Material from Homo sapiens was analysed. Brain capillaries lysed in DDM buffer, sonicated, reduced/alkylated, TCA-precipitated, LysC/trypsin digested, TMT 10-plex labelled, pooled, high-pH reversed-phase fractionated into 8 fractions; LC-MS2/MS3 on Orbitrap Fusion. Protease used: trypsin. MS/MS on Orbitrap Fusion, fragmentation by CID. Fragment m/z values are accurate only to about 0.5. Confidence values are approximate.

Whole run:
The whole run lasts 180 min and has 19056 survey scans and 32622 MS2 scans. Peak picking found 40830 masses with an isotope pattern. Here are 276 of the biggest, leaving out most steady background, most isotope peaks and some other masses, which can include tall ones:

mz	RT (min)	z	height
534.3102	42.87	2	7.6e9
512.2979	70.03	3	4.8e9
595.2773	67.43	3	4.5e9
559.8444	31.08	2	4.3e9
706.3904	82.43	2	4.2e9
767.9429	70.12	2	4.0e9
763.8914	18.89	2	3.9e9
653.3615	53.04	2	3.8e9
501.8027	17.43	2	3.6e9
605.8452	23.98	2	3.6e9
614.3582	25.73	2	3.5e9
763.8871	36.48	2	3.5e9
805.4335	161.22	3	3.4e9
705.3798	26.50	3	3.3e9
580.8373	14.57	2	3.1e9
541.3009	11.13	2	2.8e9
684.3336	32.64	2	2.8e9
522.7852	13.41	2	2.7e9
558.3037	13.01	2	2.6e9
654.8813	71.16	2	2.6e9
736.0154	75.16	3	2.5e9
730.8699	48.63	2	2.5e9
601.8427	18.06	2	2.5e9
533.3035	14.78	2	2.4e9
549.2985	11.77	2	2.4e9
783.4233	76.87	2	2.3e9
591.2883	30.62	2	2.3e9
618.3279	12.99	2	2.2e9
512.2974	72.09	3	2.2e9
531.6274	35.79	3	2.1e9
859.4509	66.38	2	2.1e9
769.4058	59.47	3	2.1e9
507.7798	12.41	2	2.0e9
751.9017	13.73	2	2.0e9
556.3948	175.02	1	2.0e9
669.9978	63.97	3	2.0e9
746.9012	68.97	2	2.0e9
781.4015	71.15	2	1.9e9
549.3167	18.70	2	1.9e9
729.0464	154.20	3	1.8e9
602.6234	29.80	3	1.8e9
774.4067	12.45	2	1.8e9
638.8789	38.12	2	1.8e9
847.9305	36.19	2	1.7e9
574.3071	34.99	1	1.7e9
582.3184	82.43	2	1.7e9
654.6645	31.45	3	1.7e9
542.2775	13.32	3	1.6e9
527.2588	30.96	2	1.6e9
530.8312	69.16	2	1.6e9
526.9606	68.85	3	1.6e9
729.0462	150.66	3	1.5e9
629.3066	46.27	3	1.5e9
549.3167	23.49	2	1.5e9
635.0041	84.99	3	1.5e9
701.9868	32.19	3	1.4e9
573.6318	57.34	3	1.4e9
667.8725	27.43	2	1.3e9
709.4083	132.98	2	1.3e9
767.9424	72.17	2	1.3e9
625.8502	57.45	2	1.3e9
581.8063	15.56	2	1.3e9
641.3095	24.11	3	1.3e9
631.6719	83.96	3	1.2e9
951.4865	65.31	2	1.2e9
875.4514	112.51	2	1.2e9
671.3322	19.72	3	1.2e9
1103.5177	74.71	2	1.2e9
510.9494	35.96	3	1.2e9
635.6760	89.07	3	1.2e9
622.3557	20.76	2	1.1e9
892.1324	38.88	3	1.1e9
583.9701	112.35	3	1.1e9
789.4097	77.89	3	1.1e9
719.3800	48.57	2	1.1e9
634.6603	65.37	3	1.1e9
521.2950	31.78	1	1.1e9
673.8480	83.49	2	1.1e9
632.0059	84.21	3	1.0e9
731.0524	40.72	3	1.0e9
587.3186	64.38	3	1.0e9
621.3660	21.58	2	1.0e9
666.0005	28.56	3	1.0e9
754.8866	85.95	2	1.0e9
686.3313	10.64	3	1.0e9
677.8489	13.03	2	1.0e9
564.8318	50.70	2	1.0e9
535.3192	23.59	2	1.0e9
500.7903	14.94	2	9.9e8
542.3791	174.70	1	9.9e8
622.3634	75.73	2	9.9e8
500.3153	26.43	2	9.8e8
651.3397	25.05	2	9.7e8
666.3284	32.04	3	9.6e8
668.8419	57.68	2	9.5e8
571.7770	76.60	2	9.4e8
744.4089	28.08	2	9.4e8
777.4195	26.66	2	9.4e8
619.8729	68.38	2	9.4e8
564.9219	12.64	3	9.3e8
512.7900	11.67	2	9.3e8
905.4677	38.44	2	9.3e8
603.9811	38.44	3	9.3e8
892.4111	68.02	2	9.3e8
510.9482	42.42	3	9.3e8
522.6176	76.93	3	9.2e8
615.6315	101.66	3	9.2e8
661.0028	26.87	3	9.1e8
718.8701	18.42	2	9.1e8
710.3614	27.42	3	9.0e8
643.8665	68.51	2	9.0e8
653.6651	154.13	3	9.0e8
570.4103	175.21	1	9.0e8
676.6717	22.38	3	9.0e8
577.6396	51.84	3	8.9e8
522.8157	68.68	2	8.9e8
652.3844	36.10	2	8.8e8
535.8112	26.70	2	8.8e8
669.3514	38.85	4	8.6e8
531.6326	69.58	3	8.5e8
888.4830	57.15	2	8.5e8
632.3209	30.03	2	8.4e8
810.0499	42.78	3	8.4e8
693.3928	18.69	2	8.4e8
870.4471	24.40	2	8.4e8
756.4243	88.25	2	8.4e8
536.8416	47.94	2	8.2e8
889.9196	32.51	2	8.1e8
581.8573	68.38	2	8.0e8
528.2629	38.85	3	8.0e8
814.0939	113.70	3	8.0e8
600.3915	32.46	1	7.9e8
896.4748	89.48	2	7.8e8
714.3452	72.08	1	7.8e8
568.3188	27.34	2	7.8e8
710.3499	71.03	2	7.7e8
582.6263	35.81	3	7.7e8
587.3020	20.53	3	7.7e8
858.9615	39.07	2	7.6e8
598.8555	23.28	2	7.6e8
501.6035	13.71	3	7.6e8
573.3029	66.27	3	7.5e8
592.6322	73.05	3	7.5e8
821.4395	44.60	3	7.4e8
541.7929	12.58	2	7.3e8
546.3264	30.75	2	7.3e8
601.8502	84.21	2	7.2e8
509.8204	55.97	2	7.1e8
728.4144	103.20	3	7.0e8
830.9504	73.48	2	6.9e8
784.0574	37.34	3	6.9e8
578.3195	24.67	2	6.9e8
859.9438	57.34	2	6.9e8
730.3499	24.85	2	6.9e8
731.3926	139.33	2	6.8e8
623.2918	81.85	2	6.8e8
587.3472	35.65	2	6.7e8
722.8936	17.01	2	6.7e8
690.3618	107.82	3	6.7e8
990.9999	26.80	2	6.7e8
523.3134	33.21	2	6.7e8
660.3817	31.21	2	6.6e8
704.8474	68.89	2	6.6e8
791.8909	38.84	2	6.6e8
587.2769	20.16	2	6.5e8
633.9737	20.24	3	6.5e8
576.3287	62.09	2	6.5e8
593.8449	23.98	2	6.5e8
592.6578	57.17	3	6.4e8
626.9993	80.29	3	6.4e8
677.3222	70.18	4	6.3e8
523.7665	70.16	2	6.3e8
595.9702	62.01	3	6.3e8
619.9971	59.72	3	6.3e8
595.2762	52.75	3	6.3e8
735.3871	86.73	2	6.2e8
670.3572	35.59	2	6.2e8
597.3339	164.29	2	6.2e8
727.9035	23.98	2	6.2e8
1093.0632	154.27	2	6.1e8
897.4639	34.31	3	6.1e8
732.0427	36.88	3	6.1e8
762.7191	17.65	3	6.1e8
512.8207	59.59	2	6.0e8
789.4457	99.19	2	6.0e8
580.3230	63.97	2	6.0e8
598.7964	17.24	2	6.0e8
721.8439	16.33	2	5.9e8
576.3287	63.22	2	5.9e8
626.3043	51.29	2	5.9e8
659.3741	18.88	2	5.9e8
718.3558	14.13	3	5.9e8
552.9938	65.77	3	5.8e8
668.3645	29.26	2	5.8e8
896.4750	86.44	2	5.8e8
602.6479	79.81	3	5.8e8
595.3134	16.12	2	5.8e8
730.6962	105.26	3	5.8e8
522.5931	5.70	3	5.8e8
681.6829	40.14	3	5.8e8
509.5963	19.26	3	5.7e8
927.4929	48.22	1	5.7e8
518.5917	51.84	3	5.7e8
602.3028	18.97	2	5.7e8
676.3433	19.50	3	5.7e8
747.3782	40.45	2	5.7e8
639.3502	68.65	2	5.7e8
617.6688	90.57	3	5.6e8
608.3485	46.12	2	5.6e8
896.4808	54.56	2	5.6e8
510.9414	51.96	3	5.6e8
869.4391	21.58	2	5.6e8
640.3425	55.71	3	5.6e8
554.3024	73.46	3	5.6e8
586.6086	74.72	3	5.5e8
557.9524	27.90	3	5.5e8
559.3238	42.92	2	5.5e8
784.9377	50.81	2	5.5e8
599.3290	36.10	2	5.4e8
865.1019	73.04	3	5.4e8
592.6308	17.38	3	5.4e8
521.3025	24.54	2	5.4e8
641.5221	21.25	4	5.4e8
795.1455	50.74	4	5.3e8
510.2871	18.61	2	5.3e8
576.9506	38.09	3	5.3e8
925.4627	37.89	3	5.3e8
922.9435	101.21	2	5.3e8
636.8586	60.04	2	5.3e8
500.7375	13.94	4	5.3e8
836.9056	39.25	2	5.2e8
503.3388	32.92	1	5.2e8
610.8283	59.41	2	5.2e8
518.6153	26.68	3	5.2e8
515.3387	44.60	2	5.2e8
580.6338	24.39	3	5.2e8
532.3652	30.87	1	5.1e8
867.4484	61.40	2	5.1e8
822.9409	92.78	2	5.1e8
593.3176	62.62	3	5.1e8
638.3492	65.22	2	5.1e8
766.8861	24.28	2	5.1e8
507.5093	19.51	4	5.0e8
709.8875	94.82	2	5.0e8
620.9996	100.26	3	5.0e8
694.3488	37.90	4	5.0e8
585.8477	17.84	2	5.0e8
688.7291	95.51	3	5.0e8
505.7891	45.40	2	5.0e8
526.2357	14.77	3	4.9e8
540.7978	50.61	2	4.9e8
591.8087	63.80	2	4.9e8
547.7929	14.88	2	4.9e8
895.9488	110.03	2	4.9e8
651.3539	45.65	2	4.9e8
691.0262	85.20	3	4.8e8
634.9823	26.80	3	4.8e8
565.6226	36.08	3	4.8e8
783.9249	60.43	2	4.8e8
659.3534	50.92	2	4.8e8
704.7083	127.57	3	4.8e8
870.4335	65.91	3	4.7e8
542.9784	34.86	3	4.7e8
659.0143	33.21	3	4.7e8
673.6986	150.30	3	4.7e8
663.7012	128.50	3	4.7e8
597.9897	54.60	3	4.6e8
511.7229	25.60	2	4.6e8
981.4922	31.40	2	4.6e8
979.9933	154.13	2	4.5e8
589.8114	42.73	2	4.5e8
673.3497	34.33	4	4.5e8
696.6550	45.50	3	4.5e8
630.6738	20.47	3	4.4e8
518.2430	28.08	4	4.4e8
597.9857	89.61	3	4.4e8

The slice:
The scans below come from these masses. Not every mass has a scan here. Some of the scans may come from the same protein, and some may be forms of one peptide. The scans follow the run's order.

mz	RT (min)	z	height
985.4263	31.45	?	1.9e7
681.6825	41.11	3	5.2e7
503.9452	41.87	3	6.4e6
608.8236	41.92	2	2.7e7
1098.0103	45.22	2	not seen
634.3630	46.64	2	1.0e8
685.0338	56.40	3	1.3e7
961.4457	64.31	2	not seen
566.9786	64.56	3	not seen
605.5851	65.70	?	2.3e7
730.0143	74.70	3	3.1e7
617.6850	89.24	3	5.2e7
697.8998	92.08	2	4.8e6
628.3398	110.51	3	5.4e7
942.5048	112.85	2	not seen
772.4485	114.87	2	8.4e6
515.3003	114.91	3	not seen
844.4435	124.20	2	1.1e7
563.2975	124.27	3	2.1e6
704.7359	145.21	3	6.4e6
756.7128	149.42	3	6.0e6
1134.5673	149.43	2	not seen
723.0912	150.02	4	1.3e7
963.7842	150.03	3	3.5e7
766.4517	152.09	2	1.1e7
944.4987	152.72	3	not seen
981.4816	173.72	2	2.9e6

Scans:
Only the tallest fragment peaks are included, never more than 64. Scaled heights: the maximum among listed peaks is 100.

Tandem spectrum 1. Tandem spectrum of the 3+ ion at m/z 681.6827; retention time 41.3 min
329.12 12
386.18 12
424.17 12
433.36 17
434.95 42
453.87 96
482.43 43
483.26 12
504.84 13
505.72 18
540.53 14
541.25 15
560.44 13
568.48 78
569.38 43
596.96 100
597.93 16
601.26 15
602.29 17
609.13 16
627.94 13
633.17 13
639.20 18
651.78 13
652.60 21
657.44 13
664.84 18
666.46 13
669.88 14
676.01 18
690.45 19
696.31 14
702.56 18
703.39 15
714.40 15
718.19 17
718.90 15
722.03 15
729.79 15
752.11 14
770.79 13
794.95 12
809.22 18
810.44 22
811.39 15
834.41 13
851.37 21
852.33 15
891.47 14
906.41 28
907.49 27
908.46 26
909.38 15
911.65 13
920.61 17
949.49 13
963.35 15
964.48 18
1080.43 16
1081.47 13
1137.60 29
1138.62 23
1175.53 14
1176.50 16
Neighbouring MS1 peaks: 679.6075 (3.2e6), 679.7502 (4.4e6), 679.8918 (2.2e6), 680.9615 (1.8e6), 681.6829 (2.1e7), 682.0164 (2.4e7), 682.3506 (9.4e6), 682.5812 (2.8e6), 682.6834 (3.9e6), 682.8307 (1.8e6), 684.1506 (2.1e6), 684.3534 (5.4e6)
Annotated peaks: none
Best match: unknown

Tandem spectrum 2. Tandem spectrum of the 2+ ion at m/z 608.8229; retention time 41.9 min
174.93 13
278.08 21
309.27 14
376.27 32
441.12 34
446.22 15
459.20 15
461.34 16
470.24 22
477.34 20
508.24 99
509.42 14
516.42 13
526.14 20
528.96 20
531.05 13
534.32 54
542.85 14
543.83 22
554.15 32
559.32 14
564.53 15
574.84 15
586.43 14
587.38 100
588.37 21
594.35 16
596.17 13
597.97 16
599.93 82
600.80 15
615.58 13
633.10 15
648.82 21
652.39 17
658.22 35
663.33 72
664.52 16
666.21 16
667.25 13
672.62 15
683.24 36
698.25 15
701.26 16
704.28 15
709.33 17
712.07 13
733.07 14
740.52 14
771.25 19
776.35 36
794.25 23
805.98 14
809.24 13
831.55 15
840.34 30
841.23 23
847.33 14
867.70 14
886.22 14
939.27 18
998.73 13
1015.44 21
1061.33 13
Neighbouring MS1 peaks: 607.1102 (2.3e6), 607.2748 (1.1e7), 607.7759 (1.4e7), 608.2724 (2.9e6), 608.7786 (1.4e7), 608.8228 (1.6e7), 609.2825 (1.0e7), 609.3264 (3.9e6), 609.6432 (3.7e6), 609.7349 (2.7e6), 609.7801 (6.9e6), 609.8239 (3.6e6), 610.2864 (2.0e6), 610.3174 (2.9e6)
Annotated peaks: 278.08 (b2); 376.27 (y1); 441.12 (b3); 470.24 (y6^2); 477.34 (y2); 534.32 (y3); 554.15 (b4); 599.93 (p-H2O^2); 663.33 (y4); 664.52 (y4 M+1); 666.21 (b5-NH3); 683.24 (b5); 776.35 (y5)
Best match: YNYIEGTK[TMT6plex], 0.99

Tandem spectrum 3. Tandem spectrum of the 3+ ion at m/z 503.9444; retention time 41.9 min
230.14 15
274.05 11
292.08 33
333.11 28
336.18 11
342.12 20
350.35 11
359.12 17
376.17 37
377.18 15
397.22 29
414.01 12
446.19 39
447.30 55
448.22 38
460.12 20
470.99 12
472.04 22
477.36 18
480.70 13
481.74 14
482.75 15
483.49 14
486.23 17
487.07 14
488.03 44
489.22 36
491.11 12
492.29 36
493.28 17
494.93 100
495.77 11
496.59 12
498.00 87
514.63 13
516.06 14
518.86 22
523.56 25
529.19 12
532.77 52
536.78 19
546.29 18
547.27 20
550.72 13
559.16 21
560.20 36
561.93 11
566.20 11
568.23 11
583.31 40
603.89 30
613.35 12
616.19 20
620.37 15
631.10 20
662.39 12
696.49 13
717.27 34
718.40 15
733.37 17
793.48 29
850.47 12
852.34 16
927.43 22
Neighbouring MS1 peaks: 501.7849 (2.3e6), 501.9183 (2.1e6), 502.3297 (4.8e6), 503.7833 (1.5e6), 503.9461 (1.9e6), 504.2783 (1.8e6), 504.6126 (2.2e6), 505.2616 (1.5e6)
Annotated peaks: 292.08 (y5^2); 333.11 (y3); 359.12 (b1); 397.22 (y7^2); 446.19 (y4); 498.00 (p-H2O^3); 532.77 (b7^2); 583.31 (y5); 616.19 (b3); 717.27 (b4); 718.40 (b4 M+1); 793.48 (y7); 927.43 (b6)
Best match: [TMT6plex]-EEQTPLHIASR, 0.99

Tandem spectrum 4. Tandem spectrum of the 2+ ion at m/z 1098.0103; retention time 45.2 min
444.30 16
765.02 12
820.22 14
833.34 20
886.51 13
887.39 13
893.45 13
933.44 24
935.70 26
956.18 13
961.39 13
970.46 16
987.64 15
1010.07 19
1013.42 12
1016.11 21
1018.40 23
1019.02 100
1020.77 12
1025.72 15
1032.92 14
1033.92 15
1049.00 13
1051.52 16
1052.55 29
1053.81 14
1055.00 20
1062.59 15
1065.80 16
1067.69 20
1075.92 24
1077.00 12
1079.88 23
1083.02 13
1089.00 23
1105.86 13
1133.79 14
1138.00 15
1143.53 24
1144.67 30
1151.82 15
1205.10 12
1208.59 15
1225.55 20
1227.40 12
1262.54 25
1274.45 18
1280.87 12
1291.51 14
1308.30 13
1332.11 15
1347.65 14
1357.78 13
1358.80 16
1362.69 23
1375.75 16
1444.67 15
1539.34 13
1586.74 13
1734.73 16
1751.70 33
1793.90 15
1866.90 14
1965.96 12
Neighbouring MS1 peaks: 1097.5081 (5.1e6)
Annotated peaks: 444.30 (b2); 820.22 (y7); 833.34 (b5); 933.44 (y8); 961.39 (b14^2); 970.46 (b6); 1062.59 (y9); 1089.00 (p-H2O^2); 1225.55 (y10); 1262.54 (b8); 1347.65 (a9); 1362.69 (y11); 1375.75 (b9); 1734.73 (y14-NH3); 1751.70 (y14); 1793.90 (b13); 1866.90 (y15)
Best match: [TMT6plex]-VDC[Carbamidomethyl]TQHYELC[Carbamidomethyl]SGNQVR, 0.99

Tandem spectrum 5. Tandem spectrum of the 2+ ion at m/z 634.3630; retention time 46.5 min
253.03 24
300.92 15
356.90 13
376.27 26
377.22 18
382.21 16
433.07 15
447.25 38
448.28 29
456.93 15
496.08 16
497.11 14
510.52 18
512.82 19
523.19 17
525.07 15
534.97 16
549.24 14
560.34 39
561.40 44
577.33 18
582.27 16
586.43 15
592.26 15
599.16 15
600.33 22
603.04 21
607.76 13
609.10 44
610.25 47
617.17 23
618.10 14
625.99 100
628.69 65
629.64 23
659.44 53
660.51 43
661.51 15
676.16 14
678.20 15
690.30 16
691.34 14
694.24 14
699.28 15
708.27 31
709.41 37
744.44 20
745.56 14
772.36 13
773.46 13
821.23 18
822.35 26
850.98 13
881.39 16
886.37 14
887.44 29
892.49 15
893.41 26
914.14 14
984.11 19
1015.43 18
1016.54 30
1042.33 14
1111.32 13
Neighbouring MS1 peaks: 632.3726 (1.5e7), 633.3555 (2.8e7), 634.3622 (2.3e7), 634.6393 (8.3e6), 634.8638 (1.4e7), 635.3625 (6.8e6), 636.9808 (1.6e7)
Annotated peaks: 253.03 (b2); 376.27 (y1); 382.21 (b3); 447.25 (y2); 496.08 (b4); 560.34 (y3); 592.26 (b5-NH3); 609.10 (b5); 659.44 (y4); 690.30 (b6-H2O); 708.27 (b6); 772.36 (y5); 892.49 (b8)
Best match: DHENIVIAK[TMT6plex], 0.99

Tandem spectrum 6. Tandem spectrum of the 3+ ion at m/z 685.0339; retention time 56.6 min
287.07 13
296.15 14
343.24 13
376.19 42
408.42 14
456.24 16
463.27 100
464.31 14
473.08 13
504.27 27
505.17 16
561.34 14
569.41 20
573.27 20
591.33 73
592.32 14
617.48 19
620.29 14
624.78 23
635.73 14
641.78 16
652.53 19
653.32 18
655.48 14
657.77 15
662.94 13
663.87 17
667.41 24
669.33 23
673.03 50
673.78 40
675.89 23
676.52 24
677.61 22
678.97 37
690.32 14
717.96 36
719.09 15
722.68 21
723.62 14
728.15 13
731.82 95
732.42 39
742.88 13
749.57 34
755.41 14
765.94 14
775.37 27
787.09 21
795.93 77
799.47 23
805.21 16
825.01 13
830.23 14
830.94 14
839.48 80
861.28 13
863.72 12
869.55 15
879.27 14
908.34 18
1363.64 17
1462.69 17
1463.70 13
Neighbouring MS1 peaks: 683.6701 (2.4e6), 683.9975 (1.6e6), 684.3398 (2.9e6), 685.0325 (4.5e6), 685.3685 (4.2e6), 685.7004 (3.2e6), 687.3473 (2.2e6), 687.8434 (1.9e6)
Annotated peaks: 296.15 (y3^2); 343.24 (b4); 376.19 (y1); 456.24 (b5); 463.27 (y2); 464.31 (y2 M+1); 569.41 (b6); 573.27 (y3-H2O); 591.33 (y3); 592.32 (y3 M+1); 624.78 (b12^2); 673.78 (b13-H2O^2 or b13-NH3^2); 678.97 (y10^2); 690.32 (y4); 731.82 (b14^2); 742.88 (y11^2); 787.09 (b15-H2O^2); 795.93 (b15^2); 799.47 (y12^2); 805.21 (y5); 839.48 (b16^2); 1363.64 (b13); 1462.69 (b14); 1463.70 (b14 M+1)
Best match: SAALLLQNDHNADVQSK[TMT6plex], 0.99

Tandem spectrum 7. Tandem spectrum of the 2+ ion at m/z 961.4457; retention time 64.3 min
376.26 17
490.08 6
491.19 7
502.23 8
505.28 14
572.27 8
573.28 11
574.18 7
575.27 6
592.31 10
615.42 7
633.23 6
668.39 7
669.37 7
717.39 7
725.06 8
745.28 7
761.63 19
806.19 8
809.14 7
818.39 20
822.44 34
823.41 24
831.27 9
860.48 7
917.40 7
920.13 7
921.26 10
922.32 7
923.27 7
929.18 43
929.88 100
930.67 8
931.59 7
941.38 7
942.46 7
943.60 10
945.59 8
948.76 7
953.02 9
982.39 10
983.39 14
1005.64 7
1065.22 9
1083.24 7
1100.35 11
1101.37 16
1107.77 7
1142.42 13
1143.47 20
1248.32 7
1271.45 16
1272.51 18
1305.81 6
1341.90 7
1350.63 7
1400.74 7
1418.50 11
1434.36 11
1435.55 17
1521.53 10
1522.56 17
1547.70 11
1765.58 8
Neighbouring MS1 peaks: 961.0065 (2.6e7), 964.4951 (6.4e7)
Annotated peaks: 376.26 (y1); 505.28 (y2); 633.23 (b6-H2O); 668.39 (y3); 822.44 (y5); 923.27 (b8-NH3); 982.39 (y6); 1100.35 (b9); 1142.42 (y7); 1271.45 (y8); 1521.53 (y10)
Best match: STVISYEC[Carbamidomethyl]C[Carbamidomethyl]PGYEK[TMT6plex], 0.99

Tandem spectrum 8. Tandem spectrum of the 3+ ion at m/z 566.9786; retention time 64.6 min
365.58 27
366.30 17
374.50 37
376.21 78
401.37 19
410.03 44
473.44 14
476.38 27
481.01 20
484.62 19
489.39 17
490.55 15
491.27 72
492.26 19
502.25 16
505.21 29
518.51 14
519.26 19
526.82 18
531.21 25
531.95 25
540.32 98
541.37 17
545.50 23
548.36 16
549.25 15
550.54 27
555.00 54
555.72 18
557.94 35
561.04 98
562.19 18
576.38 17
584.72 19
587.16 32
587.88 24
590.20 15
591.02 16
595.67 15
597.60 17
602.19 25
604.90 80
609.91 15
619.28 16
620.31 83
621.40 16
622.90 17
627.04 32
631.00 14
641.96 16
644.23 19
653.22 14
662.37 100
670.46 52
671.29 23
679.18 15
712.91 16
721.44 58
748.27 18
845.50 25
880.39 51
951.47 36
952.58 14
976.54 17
Annotated peaks: 376.21 (y1); 476.38 (b10^2); 491.27 (y2); 492.26 (y2 M+1); 502.25 (y7^2); 540.32 (b11^2); 561.04 (p-H2O^3); 604.90 (b12^2); 620.31 (y3); 621.40 (y3 M+1); 662.37 (b13^2); 721.44 (y11^2); 748.27 (y4); 880.39 (b9); 951.47 (b10); 952.58 (b10 M+1)
Best match: SGLTSLHLAAQEDK[TMT6plex], 0.99

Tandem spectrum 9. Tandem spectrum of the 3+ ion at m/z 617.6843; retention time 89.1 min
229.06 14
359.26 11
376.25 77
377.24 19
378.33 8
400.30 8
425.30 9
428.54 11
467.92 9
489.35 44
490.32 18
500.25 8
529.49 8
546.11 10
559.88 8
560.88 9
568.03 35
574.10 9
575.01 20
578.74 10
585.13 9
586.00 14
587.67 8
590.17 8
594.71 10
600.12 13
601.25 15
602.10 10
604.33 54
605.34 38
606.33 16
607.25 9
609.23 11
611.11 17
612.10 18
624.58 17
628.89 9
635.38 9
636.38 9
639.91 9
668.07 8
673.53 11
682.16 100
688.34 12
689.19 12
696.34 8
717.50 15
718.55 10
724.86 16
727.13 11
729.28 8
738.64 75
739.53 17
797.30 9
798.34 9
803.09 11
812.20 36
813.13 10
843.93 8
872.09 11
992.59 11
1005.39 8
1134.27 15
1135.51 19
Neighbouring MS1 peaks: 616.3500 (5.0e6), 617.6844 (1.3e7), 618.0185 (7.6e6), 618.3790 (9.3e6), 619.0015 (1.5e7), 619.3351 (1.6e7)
Annotated peaks: 229.06 (b2); 359.26 (y1-NH3 or y4^2); 376.25 (y1); 377.24 (y1 M+1); 467.92 (b9^2); 489.35 (y2); 490.32 (y2 M+1); 568.03 (b11^2); 604.33 (y3); 624.58 (b12^2); 635.38 (b6); 682.16 (b13^2); 717.50 (y4); 727.13 (y11^2); 738.64 (b14^2); 812.20 (y13^2); 1005.39 (b10)
Best match: VEGIVHPTTAEIDLK[TMT6plex], 0.99

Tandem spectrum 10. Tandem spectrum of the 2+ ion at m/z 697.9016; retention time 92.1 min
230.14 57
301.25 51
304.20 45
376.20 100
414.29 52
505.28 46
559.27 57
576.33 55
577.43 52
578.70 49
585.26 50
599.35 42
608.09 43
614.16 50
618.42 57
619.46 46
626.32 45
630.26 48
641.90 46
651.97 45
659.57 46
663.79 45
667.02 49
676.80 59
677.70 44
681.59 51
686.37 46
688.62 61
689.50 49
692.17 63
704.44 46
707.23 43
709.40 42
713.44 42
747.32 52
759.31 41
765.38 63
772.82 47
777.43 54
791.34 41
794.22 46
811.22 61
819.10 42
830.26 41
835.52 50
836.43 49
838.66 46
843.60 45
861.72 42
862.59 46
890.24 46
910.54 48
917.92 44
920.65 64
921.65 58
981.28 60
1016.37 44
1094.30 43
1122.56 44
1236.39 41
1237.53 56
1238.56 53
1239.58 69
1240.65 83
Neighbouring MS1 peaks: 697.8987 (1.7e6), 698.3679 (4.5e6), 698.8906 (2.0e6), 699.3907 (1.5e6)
Annotated peaks: 376.20 (y1); 505.28 (y2); 559.27 (b3); 618.42 (y3); 630.26 (b4); 765.38 (y4); 777.43 (b5)
Best match: [TMT6plex]-EAEAFLEK[TMT6plex], 0.95

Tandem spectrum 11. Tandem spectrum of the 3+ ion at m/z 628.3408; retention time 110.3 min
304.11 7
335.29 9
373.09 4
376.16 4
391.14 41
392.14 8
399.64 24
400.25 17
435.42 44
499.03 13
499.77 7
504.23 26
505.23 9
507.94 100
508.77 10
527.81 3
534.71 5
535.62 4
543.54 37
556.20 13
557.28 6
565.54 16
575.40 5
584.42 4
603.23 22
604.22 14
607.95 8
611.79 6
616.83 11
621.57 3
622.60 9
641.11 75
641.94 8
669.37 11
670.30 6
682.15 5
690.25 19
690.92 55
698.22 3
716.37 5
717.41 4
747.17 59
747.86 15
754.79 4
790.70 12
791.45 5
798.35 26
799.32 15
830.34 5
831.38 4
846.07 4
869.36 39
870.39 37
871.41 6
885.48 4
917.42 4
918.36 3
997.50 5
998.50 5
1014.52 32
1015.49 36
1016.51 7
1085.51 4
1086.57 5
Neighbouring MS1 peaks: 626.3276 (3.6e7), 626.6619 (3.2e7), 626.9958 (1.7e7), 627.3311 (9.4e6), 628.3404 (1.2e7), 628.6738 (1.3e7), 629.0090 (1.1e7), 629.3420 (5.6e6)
Annotated peaks: 304.11 (y2); 335.29 (b5^2); 373.09 (y3-H2O); 391.14 (y3); 392.14 (y3 M+1); 399.64 (b6^2); 435.42 (b7^2); 504.23 (y4); 505.23 (y4 M+1); 507.94 (y9^2); 543.54 (y10^2); 556.20 (b4); 557.28 (b4 M+1); 584.42 (b10^2); 603.23 (y5); 607.95 (y11^2); 622.60 (p-H2O^3); 641.11 (b11^2); 669.37 (b5); 690.25 (b12^2); 716.37 (y6); 747.17 (b13^2); 798.35 (b6); 799.32 (b6 M+1); 830.34 (y7); 869.36 (b7); 917.42 (y8); 997.50 (y9-NH3); 1014.52 (y9); 1085.51 (y10)
Best match: [TMT6plex]-GPGDLEAPSNLVISER, 0.99

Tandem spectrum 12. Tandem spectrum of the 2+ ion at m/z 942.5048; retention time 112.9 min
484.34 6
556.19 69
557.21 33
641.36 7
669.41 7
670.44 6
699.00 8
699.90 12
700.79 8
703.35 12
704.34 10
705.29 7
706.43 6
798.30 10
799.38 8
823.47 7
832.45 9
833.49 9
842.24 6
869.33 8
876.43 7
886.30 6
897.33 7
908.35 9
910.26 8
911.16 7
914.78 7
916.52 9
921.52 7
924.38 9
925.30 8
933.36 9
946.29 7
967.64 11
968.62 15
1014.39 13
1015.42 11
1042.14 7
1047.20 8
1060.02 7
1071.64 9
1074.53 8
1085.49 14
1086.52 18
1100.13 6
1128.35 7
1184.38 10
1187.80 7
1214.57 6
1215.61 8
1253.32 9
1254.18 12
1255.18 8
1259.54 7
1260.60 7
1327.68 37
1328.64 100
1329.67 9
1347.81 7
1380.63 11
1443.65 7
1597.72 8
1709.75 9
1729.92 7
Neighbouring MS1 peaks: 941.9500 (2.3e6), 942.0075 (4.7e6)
Against scan 11, this peptide measures about 0.99 Da heavier. Shared peaks include scan 11's b4, b5, b6 and b7.
Annotated peaks: 556.19 (b4); 557.21 (b4 M+1); 641.36 (a5); 669.41 (b5); 798.30 (b6); 869.33 (b7); 933.36 (p-H2O^2); 1015.42 (y9); 1086.52 (y10); 1215.61 (y11); 1328.64 (y12); 1329.67 (y12 M+1); 1380.63 (b12); 1443.65 (y13); 1597.72 (y15); 1709.75 (b15)
Best match: [TMT6plex]-GPGDLEAPSN[Deamidated]LVISER, 0.50

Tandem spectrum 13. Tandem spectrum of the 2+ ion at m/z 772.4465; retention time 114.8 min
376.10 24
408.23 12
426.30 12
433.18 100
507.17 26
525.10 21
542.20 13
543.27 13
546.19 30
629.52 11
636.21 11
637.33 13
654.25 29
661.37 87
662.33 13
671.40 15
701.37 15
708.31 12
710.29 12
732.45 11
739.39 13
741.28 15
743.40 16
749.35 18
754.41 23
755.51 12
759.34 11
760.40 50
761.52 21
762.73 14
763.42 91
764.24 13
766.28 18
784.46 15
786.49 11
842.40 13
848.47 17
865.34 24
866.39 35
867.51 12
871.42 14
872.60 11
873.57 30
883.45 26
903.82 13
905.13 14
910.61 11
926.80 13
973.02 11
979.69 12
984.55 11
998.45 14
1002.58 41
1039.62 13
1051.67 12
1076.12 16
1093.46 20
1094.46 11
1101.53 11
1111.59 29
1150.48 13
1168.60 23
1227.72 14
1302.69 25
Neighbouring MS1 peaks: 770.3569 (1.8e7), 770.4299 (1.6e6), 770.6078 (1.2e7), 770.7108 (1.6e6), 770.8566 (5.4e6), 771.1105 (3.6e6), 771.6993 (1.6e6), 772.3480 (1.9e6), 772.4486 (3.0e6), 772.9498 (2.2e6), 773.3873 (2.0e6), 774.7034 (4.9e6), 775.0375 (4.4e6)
Annotated peaks: 376.10 (y1); 433.18 (y2); 542.20 (b6); 546.19 (y3); 654.25 (b7-NH3); 661.37 (y4); 662.33 (y4 M+1); 671.40 (b7); 743.40 (y5-NH3); 760.40 (y5); 761.52 (y5 M+1); 763.42 (p-H2O^2); 766.28 (b8-H2O); 784.46 (b8); 866.39 (b9-NH3); 867.51 (b9-NH3 M+1); 873.57 (y6); 883.45 (b9); 984.55 (y7-H2O); 998.45 (b10); 1002.58 (y7); 1093.46 (b11-H2O); 1094.46 (b11-H2O M+1); 1101.53 (y8); 1111.59 (b11); 1150.48 (b12-H2O); 1168.60 (b12); 1227.72 (y10-H2O); 1302.69 (y11)
Best match: QLGGSVELVDIGK[TMT6plex], 0.99

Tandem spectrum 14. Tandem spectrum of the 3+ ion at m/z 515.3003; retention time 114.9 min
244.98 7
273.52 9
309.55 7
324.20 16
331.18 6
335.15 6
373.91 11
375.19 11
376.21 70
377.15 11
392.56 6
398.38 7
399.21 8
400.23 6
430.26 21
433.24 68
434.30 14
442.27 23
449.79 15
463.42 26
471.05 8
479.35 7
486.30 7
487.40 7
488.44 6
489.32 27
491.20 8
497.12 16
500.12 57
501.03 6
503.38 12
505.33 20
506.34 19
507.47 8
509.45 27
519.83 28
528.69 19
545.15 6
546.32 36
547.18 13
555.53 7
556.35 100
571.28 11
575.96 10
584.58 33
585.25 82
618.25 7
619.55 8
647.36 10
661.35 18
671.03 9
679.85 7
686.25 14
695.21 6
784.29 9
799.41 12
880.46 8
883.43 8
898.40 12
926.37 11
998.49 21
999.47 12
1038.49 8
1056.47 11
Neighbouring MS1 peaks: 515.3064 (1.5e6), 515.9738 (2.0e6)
The same neutral mass as scan 13, at another charge and at about the same time. Recurring here: that scan's b8, b9, b10, y1, y2, y3 and y4.
Annotated peaks: 331.18 (y4^2); 376.21 (y1); 377.15 (y1 M+1); 433.24 (y2); 434.30 (y2 M+1); 442.27 (b9^2); 500.12 (b10^2); 509.45 (p-H2O^3); 546.32 (y3); 547.18 (y3 M+1); 556.35 (b11^2); 575.96 (b12-H2O^2); 585.25 (b12^2); 661.35 (y4); 784.29 (b8); 883.43 (b9); 998.49 (b10); 999.47 (b10 M+1)
Best match: QLGGSVELVDIGK[TMT6plex], 0.99

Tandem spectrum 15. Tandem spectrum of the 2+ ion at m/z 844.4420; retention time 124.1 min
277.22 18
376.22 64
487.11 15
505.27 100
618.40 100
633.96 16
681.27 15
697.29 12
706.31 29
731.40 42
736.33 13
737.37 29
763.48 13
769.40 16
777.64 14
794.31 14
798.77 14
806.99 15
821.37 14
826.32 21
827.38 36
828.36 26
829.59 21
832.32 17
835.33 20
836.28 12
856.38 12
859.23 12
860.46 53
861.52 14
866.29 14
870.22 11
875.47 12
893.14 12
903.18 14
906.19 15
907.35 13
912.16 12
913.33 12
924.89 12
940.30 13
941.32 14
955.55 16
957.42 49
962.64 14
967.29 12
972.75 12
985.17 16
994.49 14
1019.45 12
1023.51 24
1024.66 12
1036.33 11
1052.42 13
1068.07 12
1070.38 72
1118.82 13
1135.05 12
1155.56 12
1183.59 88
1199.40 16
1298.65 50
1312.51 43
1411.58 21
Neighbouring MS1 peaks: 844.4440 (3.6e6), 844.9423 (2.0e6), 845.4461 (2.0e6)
Annotated peaks: 277.22 (b2); 376.22 (y1); 505.27 (y2 or b4); 618.40 (y3); 706.31 (y9^2); 731.40 (y4); 835.33 (p-H2O^2); 860.46 (y5); 861.52 (y5 M+1); 957.42 (b7); 1023.51 (y6); 1024.66 (y6 M+1); 1052.42 (b8-H2O); 1070.38 (b8); 1155.56 (a9); 1183.59 (y7); 1298.65 (y8); 1312.51 (b10); 1411.58 (y9)
Best match: IYIDC[Carbamidomethyl]YEIIEK[TMT6plex], 0.99

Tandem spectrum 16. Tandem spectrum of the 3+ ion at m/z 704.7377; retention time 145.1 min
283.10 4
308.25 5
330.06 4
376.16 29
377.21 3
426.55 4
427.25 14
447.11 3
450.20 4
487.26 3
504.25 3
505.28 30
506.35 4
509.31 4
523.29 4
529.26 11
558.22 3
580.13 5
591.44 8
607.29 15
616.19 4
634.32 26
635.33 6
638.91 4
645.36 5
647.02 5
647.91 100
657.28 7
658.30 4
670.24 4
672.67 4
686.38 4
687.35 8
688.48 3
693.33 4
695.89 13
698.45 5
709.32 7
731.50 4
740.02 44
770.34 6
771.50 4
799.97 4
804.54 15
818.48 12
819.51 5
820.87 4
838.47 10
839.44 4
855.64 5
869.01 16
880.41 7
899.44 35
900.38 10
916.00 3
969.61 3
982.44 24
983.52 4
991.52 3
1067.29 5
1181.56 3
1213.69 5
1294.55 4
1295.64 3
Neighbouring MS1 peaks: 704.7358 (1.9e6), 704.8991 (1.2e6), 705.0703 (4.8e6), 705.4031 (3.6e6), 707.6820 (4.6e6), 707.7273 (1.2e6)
Annotated peaks: 376.16 (y1); 377.21 (y1 M+1); 487.26 (y2-H2O); 505.28 (y2); 506.35 (y2 M+1); 523.29 (y7^2); 558.22 (b4); 591.44 (b10^2); 607.29 (y9^2); 634.32 (y3); 635.33 (y3 M+1); 647.91 (b11^2); 657.28 (b5); 687.35 (y4-H2O); 688.48 (y4-H2O M+1); 695.89 (b12-H2O^2 or b12-NH3^2); 740.02 (b13^2); 770.34 (b6); 771.50 (b6 M+1); 804.54 (b14^2); 818.48 (y5); 819.51 (y5 M+1); 869.01 (b15^2); 899.44 (b7); 900.38 (b7 M+1); 1181.56 (b10); 1213.69 (y9); 1294.55 (b11); 1295.64 (b11 M+1)
Best match: [TMT6plex]-AAGEVLEPANLLAEEK[TMT6plex], 0.99

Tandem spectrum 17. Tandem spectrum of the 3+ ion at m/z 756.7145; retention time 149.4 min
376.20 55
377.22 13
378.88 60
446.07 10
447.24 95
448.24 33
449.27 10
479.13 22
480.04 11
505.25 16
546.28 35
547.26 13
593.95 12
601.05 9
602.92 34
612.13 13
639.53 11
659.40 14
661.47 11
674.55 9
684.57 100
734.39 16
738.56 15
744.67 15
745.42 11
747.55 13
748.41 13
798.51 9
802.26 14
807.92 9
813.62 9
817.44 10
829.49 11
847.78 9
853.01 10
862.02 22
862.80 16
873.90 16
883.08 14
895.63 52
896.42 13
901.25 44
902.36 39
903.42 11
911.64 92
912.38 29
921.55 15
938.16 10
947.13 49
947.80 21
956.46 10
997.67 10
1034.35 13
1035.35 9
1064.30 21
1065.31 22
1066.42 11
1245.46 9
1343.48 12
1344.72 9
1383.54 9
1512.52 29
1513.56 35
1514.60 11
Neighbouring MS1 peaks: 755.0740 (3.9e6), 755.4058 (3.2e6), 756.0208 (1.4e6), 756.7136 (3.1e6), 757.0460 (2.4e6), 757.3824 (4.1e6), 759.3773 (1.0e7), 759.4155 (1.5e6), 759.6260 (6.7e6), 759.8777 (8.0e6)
Annotated peaks: 376.20 (y1); 377.22 (y1 M+1); 378.88 (y5^2); 447.24 (y2); 448.24 (y2 M+1); 479.13 (b4); 546.28 (y3); 547.26 (y3 M+1); 602.92 (y9^2); 659.40 (y4); 684.57 (y10^2); 734.39 (y11^2); 798.51 (y12^2); 802.26 (b7); 853.01 (b15-H2O^2); 862.02 (b15^2); 895.63 (y14^2); 901.25 (b8); 911.64 (b16^2); 947.13 (b17^2); 1064.30 (b9); 1383.54 (b12); 1512.52 (b13)
Best match: FSDEPPEVYGDFEPLVAK[TMT6plex], 0.99

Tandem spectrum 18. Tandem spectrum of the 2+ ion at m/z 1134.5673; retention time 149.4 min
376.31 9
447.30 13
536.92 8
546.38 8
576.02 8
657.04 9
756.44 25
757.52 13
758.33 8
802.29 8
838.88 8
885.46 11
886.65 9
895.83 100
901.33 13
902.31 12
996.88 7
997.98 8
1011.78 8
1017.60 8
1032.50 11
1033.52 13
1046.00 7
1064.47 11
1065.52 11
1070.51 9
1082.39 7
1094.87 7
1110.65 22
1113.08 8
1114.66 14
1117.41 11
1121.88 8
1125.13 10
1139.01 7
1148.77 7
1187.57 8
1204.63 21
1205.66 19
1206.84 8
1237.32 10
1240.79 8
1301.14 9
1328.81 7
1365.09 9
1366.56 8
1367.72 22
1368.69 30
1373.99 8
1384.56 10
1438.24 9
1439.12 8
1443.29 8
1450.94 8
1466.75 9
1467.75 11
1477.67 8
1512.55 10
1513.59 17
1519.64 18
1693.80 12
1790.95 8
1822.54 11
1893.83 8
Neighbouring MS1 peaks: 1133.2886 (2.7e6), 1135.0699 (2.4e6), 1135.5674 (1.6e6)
The same neutral mass as scan 17, at another charge and at about the same time. Recurring here: that scan's b7, b8, b9, b13, y1, y2, y3 and y14^2.
Annotated peaks: 376.31 (y1); 447.30 (y2); 546.38 (y3); 756.44 (y5); 757.52 (y5 M+1); 802.29 (b7); 885.46 (y6); 895.83 (y14^2); 901.33 (b8); 1017.60 (y16^2); 1032.50 (y7); 1064.47 (b9); 1187.57 (y9-NH3); 1204.63 (y9); 1205.66 (y9 M+1); 1367.72 (y10); 1466.75 (y11); 1512.55 (b13)
Best match: FSDEPPEVYGDFEPLVAK[TMT6plex], 0.99

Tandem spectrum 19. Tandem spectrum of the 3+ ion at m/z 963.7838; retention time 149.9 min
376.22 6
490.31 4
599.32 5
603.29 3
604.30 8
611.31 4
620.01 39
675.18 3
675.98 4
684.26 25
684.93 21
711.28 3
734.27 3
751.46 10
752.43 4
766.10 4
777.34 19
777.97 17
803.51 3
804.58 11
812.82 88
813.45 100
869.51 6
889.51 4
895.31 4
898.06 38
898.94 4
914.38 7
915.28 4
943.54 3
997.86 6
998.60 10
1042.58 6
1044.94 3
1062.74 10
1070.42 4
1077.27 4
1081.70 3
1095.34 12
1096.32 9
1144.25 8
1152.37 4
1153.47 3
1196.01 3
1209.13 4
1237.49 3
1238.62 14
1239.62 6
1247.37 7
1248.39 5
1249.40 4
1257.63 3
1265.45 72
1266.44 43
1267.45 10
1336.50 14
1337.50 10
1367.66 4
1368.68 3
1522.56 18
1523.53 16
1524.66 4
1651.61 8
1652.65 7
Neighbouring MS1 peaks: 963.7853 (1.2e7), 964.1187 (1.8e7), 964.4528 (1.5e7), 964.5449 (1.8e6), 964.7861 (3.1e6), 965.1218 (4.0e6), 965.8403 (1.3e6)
Annotated peaks: 376.22 (y1); 490.31 (y2); 603.29 (b5); 604.30 (y3); 620.01 (y8^2); 684.26 (y9^2); 734.27 (y4-NH3); 751.46 (y4); 752.43 (y4 M+1); 766.10 (b6); 777.34 (y10^2); 804.58 (y11-NH3^2); 812.82 (y11^2); 869.51 (y12^2); 895.31 (b7); 898.06 (y13^2); 914.38 (y5); 915.28 (y5 M+1); 997.86 (y15^2); 1042.58 (y6); 1062.74 (y16^2); 1077.27 (b9-H2O); 1095.34 (b9); 1096.32 (b9 M+1); 1144.25 (y17^2); 1152.37 (b10); 1153.47 (b10 M+1); 1238.62 (y8); 1239.62 (y8 M+1); 1257.63 (b21^2); 1265.45 (b11); 1266.44 (b11 M+1); 1336.50 (b12); 1337.50 (b12 M+1); 1367.66 (y9); 1368.68 (y9 M+1); 1522.56 (b13); 1523.53 (b13 M+1); 1651.61 (b14); 1652.65 (b14 M+1)
Best match: SEQEEYEAEGIAWEPVQYFNNK[TMT6plex], 0.99

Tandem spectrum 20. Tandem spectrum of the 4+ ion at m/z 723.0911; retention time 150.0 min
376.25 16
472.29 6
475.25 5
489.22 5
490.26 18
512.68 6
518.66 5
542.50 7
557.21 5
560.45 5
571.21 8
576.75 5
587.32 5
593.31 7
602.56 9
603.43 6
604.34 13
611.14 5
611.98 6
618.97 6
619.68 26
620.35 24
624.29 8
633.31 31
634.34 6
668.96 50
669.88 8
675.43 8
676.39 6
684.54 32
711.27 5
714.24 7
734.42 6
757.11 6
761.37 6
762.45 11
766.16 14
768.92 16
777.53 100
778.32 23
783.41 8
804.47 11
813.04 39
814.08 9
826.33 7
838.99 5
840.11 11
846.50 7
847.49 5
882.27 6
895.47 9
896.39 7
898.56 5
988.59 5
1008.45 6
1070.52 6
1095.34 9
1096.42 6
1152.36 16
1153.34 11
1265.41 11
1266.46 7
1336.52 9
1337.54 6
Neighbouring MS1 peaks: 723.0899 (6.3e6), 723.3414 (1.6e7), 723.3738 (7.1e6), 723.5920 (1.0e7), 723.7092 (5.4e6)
Same neutral mass as scan 19, at another charge and at about the same time. Recurring here: scan 19's b11, b12, y1, y2, y3, y9^2, y10^2 and y11^2.
Annotated peaks: 376.25 (y1); 472.29 (y2-H2O); 490.26 (y2); 571.21 (y7^2); 587.32 (y3-NH3); 604.34 (y3); 624.29 (b11-H2O^2); 633.31 (b11^2); 668.96 (b12^2); 684.54 (y9^2); 734.42 (y4-NH3); 766.16 (b6); 777.53 (y10^2); 813.04 (y11^2); 826.33 (b14^2); 1095.34 (b9); 1096.42 (b9 M+1); 1152.36 (b10); 1153.34 (b10 M+1); 1265.41 (b11); 1266.46 (b11 M+1); 1336.52 (b12); 1337.54 (b12 M+1)
Best match: SEQEEYEAEGIAWEPVQYFNNK[TMT6plex], 0.99

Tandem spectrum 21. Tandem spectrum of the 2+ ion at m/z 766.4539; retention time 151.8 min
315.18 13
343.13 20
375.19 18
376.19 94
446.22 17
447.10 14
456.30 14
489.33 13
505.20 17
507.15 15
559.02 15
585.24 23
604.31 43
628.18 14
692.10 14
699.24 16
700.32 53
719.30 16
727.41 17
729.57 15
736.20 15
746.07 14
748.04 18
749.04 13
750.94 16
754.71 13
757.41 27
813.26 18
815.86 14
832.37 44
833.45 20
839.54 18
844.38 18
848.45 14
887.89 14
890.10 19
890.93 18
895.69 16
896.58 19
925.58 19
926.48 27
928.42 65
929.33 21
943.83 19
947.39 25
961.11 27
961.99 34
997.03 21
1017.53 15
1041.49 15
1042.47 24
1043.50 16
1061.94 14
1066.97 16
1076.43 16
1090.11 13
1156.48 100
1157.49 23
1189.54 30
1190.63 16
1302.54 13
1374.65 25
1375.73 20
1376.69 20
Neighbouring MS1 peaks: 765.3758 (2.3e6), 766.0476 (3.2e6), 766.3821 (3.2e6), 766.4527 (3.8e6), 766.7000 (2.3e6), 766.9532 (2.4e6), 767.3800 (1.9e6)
Annotated peaks: 315.18 (a1); 343.13 (b1); 376.19 (y1); 456.30 (b2); 585.24 (b3); 604.31 (y3); 700.32 (b4); 719.30 (y4); 757.41 (p-H2O^2); 813.26 (b5); 832.37 (y5); 833.45 (y5 M+1); 928.42 (b6); 929.33 (b6 M+1); 947.39 (y6); 1041.49 (b7); 1076.43 (y7); 1156.48 (b8); 1157.49 (b8 M+1); 1189.54 (y8); 1190.63 (y8 M+1)
Best match: [TMT6plex]-ILEDLDLDK[TMT6plex], 0.99

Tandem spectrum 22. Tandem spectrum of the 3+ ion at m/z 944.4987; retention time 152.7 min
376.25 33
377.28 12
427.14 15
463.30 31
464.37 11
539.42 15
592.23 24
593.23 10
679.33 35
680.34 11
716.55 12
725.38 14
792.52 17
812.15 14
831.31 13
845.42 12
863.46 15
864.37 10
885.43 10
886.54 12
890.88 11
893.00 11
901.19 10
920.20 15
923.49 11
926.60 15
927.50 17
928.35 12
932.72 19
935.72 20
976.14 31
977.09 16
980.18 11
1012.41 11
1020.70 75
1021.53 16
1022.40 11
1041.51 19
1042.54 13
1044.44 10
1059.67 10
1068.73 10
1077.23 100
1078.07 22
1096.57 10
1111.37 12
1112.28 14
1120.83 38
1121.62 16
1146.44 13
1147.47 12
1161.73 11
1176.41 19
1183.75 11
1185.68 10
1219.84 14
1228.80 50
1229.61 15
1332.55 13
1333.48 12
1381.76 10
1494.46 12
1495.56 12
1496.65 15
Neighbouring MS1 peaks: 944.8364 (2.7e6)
Annotated peaks: 376.25 (y1); 377.28 (y1 M+1); 463.30 (y2); 464.37 (y2 M+1); 592.23 (y3); 593.23 (y3 M+1); 679.33 (y4); 680.34 (y4 M+1); 792.52 (y5); 831.31 (b7); 845.42 (y6-H2O); 863.46 (y6); 864.37 (y6 M+1); 885.43 (b16^2); 976.14 (b18-H2O^2); 1020.70 (b19^2); 1041.51 (b9); 1042.54 (b9 M+1); 1077.23 (b20^2); 1120.83 (b21^2); 1228.80 (b23^2)
Best match: [TMT6plex]-EGATGADPLPLETSAESLALSESK[TMT6plex], 0.90

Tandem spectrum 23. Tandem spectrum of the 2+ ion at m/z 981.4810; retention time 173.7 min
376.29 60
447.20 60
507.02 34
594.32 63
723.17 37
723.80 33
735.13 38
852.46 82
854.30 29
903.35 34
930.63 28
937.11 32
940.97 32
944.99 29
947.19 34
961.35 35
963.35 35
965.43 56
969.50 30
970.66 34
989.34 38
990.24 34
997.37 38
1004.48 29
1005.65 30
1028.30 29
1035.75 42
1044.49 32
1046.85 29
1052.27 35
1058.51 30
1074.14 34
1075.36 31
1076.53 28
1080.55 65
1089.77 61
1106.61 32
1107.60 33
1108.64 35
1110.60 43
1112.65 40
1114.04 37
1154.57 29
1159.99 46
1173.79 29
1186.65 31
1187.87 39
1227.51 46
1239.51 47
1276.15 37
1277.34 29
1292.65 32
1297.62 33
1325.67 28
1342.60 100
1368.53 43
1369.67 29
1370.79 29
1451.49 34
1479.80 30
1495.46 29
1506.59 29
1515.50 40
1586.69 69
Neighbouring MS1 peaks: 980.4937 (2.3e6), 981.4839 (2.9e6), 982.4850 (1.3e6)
Annotated peaks: 376.29 (y1); 447.20 (y2); 507.02 (b4); 594.32 (y3); 723.17 (y4); 735.13 (b6); 852.46 (y5); 854.30 (a7); 965.43 (y6); 997.37 (b8); 1080.55 (y7); 1110.60 (b9); 1227.51 (y8); 1239.51 (b10); 1325.67 (y9-NH3); 1342.60 (y9); 1368.53 (b11); 1369.67 (b11 M+1); 1515.50 (b12); 1586.69 (b13)
Best match: LYDDIDFDIEEFAK[TMT6plex], 0.99

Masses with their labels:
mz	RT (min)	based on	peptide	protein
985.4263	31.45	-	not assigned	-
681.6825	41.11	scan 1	not assigned	-
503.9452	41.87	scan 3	[TMT6plex]-EEQTPLHIASR	ANK2
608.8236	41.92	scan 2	YNYIEGTK[TMT6plex]	CNDP2
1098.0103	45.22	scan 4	[TMT6plex]-VDC[Carbamidomethyl]TQHYELC[Carbamidomethyl]SGNQVR	TXNDC5
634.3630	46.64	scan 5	DHENIVIAK[TMT6plex]	P4HB
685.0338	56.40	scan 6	SAALLLQNDHNADVQSK[TMT6plex]	ANK2
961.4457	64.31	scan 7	STVISYEC[Carbamidomethyl]C[Carbamidomethyl]PGYEK[TMT6plex]	TGFBI
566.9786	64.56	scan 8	SGLTSLHLAAQEDK[TMT6plex]	ANK2
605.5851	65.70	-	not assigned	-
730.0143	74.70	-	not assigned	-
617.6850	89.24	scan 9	VEGIVHPTTAEIDLK[TMT6plex]	MACROH2A2
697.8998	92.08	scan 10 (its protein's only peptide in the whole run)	[TMT6plex]-EAEAFLEK[TMT6plex]	MMP28 (rests on one peptide)
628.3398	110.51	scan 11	[TMT6plex]-GPGDLEAPSNLVISER	COL12A1
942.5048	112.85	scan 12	[TMT6plex]-GPGDLEAPSN[Deamidated]LVISER (uncertain)	COL12A1, if the peptide is right
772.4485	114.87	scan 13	QLGGSVELVDIGK[TMT6plex]	CNDP2
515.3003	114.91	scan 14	QLGGSVELVDIGK[TMT6plex]	CNDP2
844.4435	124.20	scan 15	IYIDC[Carbamidomethyl]YEIIEK[TMT6plex]	COL12A1
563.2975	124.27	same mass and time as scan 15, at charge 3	IYIDC[Carbamidomethyl]YEIIEK[TMT6plex]	COL12A1
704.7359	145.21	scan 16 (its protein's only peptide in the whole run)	[TMT6plex]-AAGEVLEPANLLAEEK[TMT6plex]	ATP6V1D (rests on one peptide)
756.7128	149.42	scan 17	FSDEPPEVYGDFEPLVAK[TMT6plex]	TOR1AIP1
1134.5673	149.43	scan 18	FSDEPPEVYGDFEPLVAK[TMT6plex]	TOR1AIP1
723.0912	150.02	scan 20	SEQEEYEAEGIAWEPVQYFNNK[TMT6plex]	MYO1C
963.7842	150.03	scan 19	SEQEEYEAEGIAWEPVQYFNNK[TMT6plex]	MYO1C
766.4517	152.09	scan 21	[TMT6plex]-ILEDLDLDK[TMT6plex]	FMNL3
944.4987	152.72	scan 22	[TMT6plex]-EGATGADPLPLETSAESLALSESK[TMT6plex]	ANK2
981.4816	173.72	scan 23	LYDDIDFDIEEFAK[TMT6plex]	CNDP2

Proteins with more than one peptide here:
- Scans 2, 13, 14 and 23: 3 peptides of Cytosolic non-specific dipeptidase (CNDP2, Q96KP4). These scans cover residues 54-66, 276-289 and 454-461 of its 475 residues.
- Scans 3, 6, 8 and 22: 4 peptides of Ankyrin-2 (ANK2, Q01484). These scans cover residues 207-223, 496-506, 694-707 and 3149-3172 of its 3957 residues.
- Scans 11 and 15: 2 peptides of Collagen alpha-1(XII) chain (COL12A1, Q99715). These scans cover residues 1381-1396 and 2662-2672 of its 3063 residues. Scan 12 may belong here too.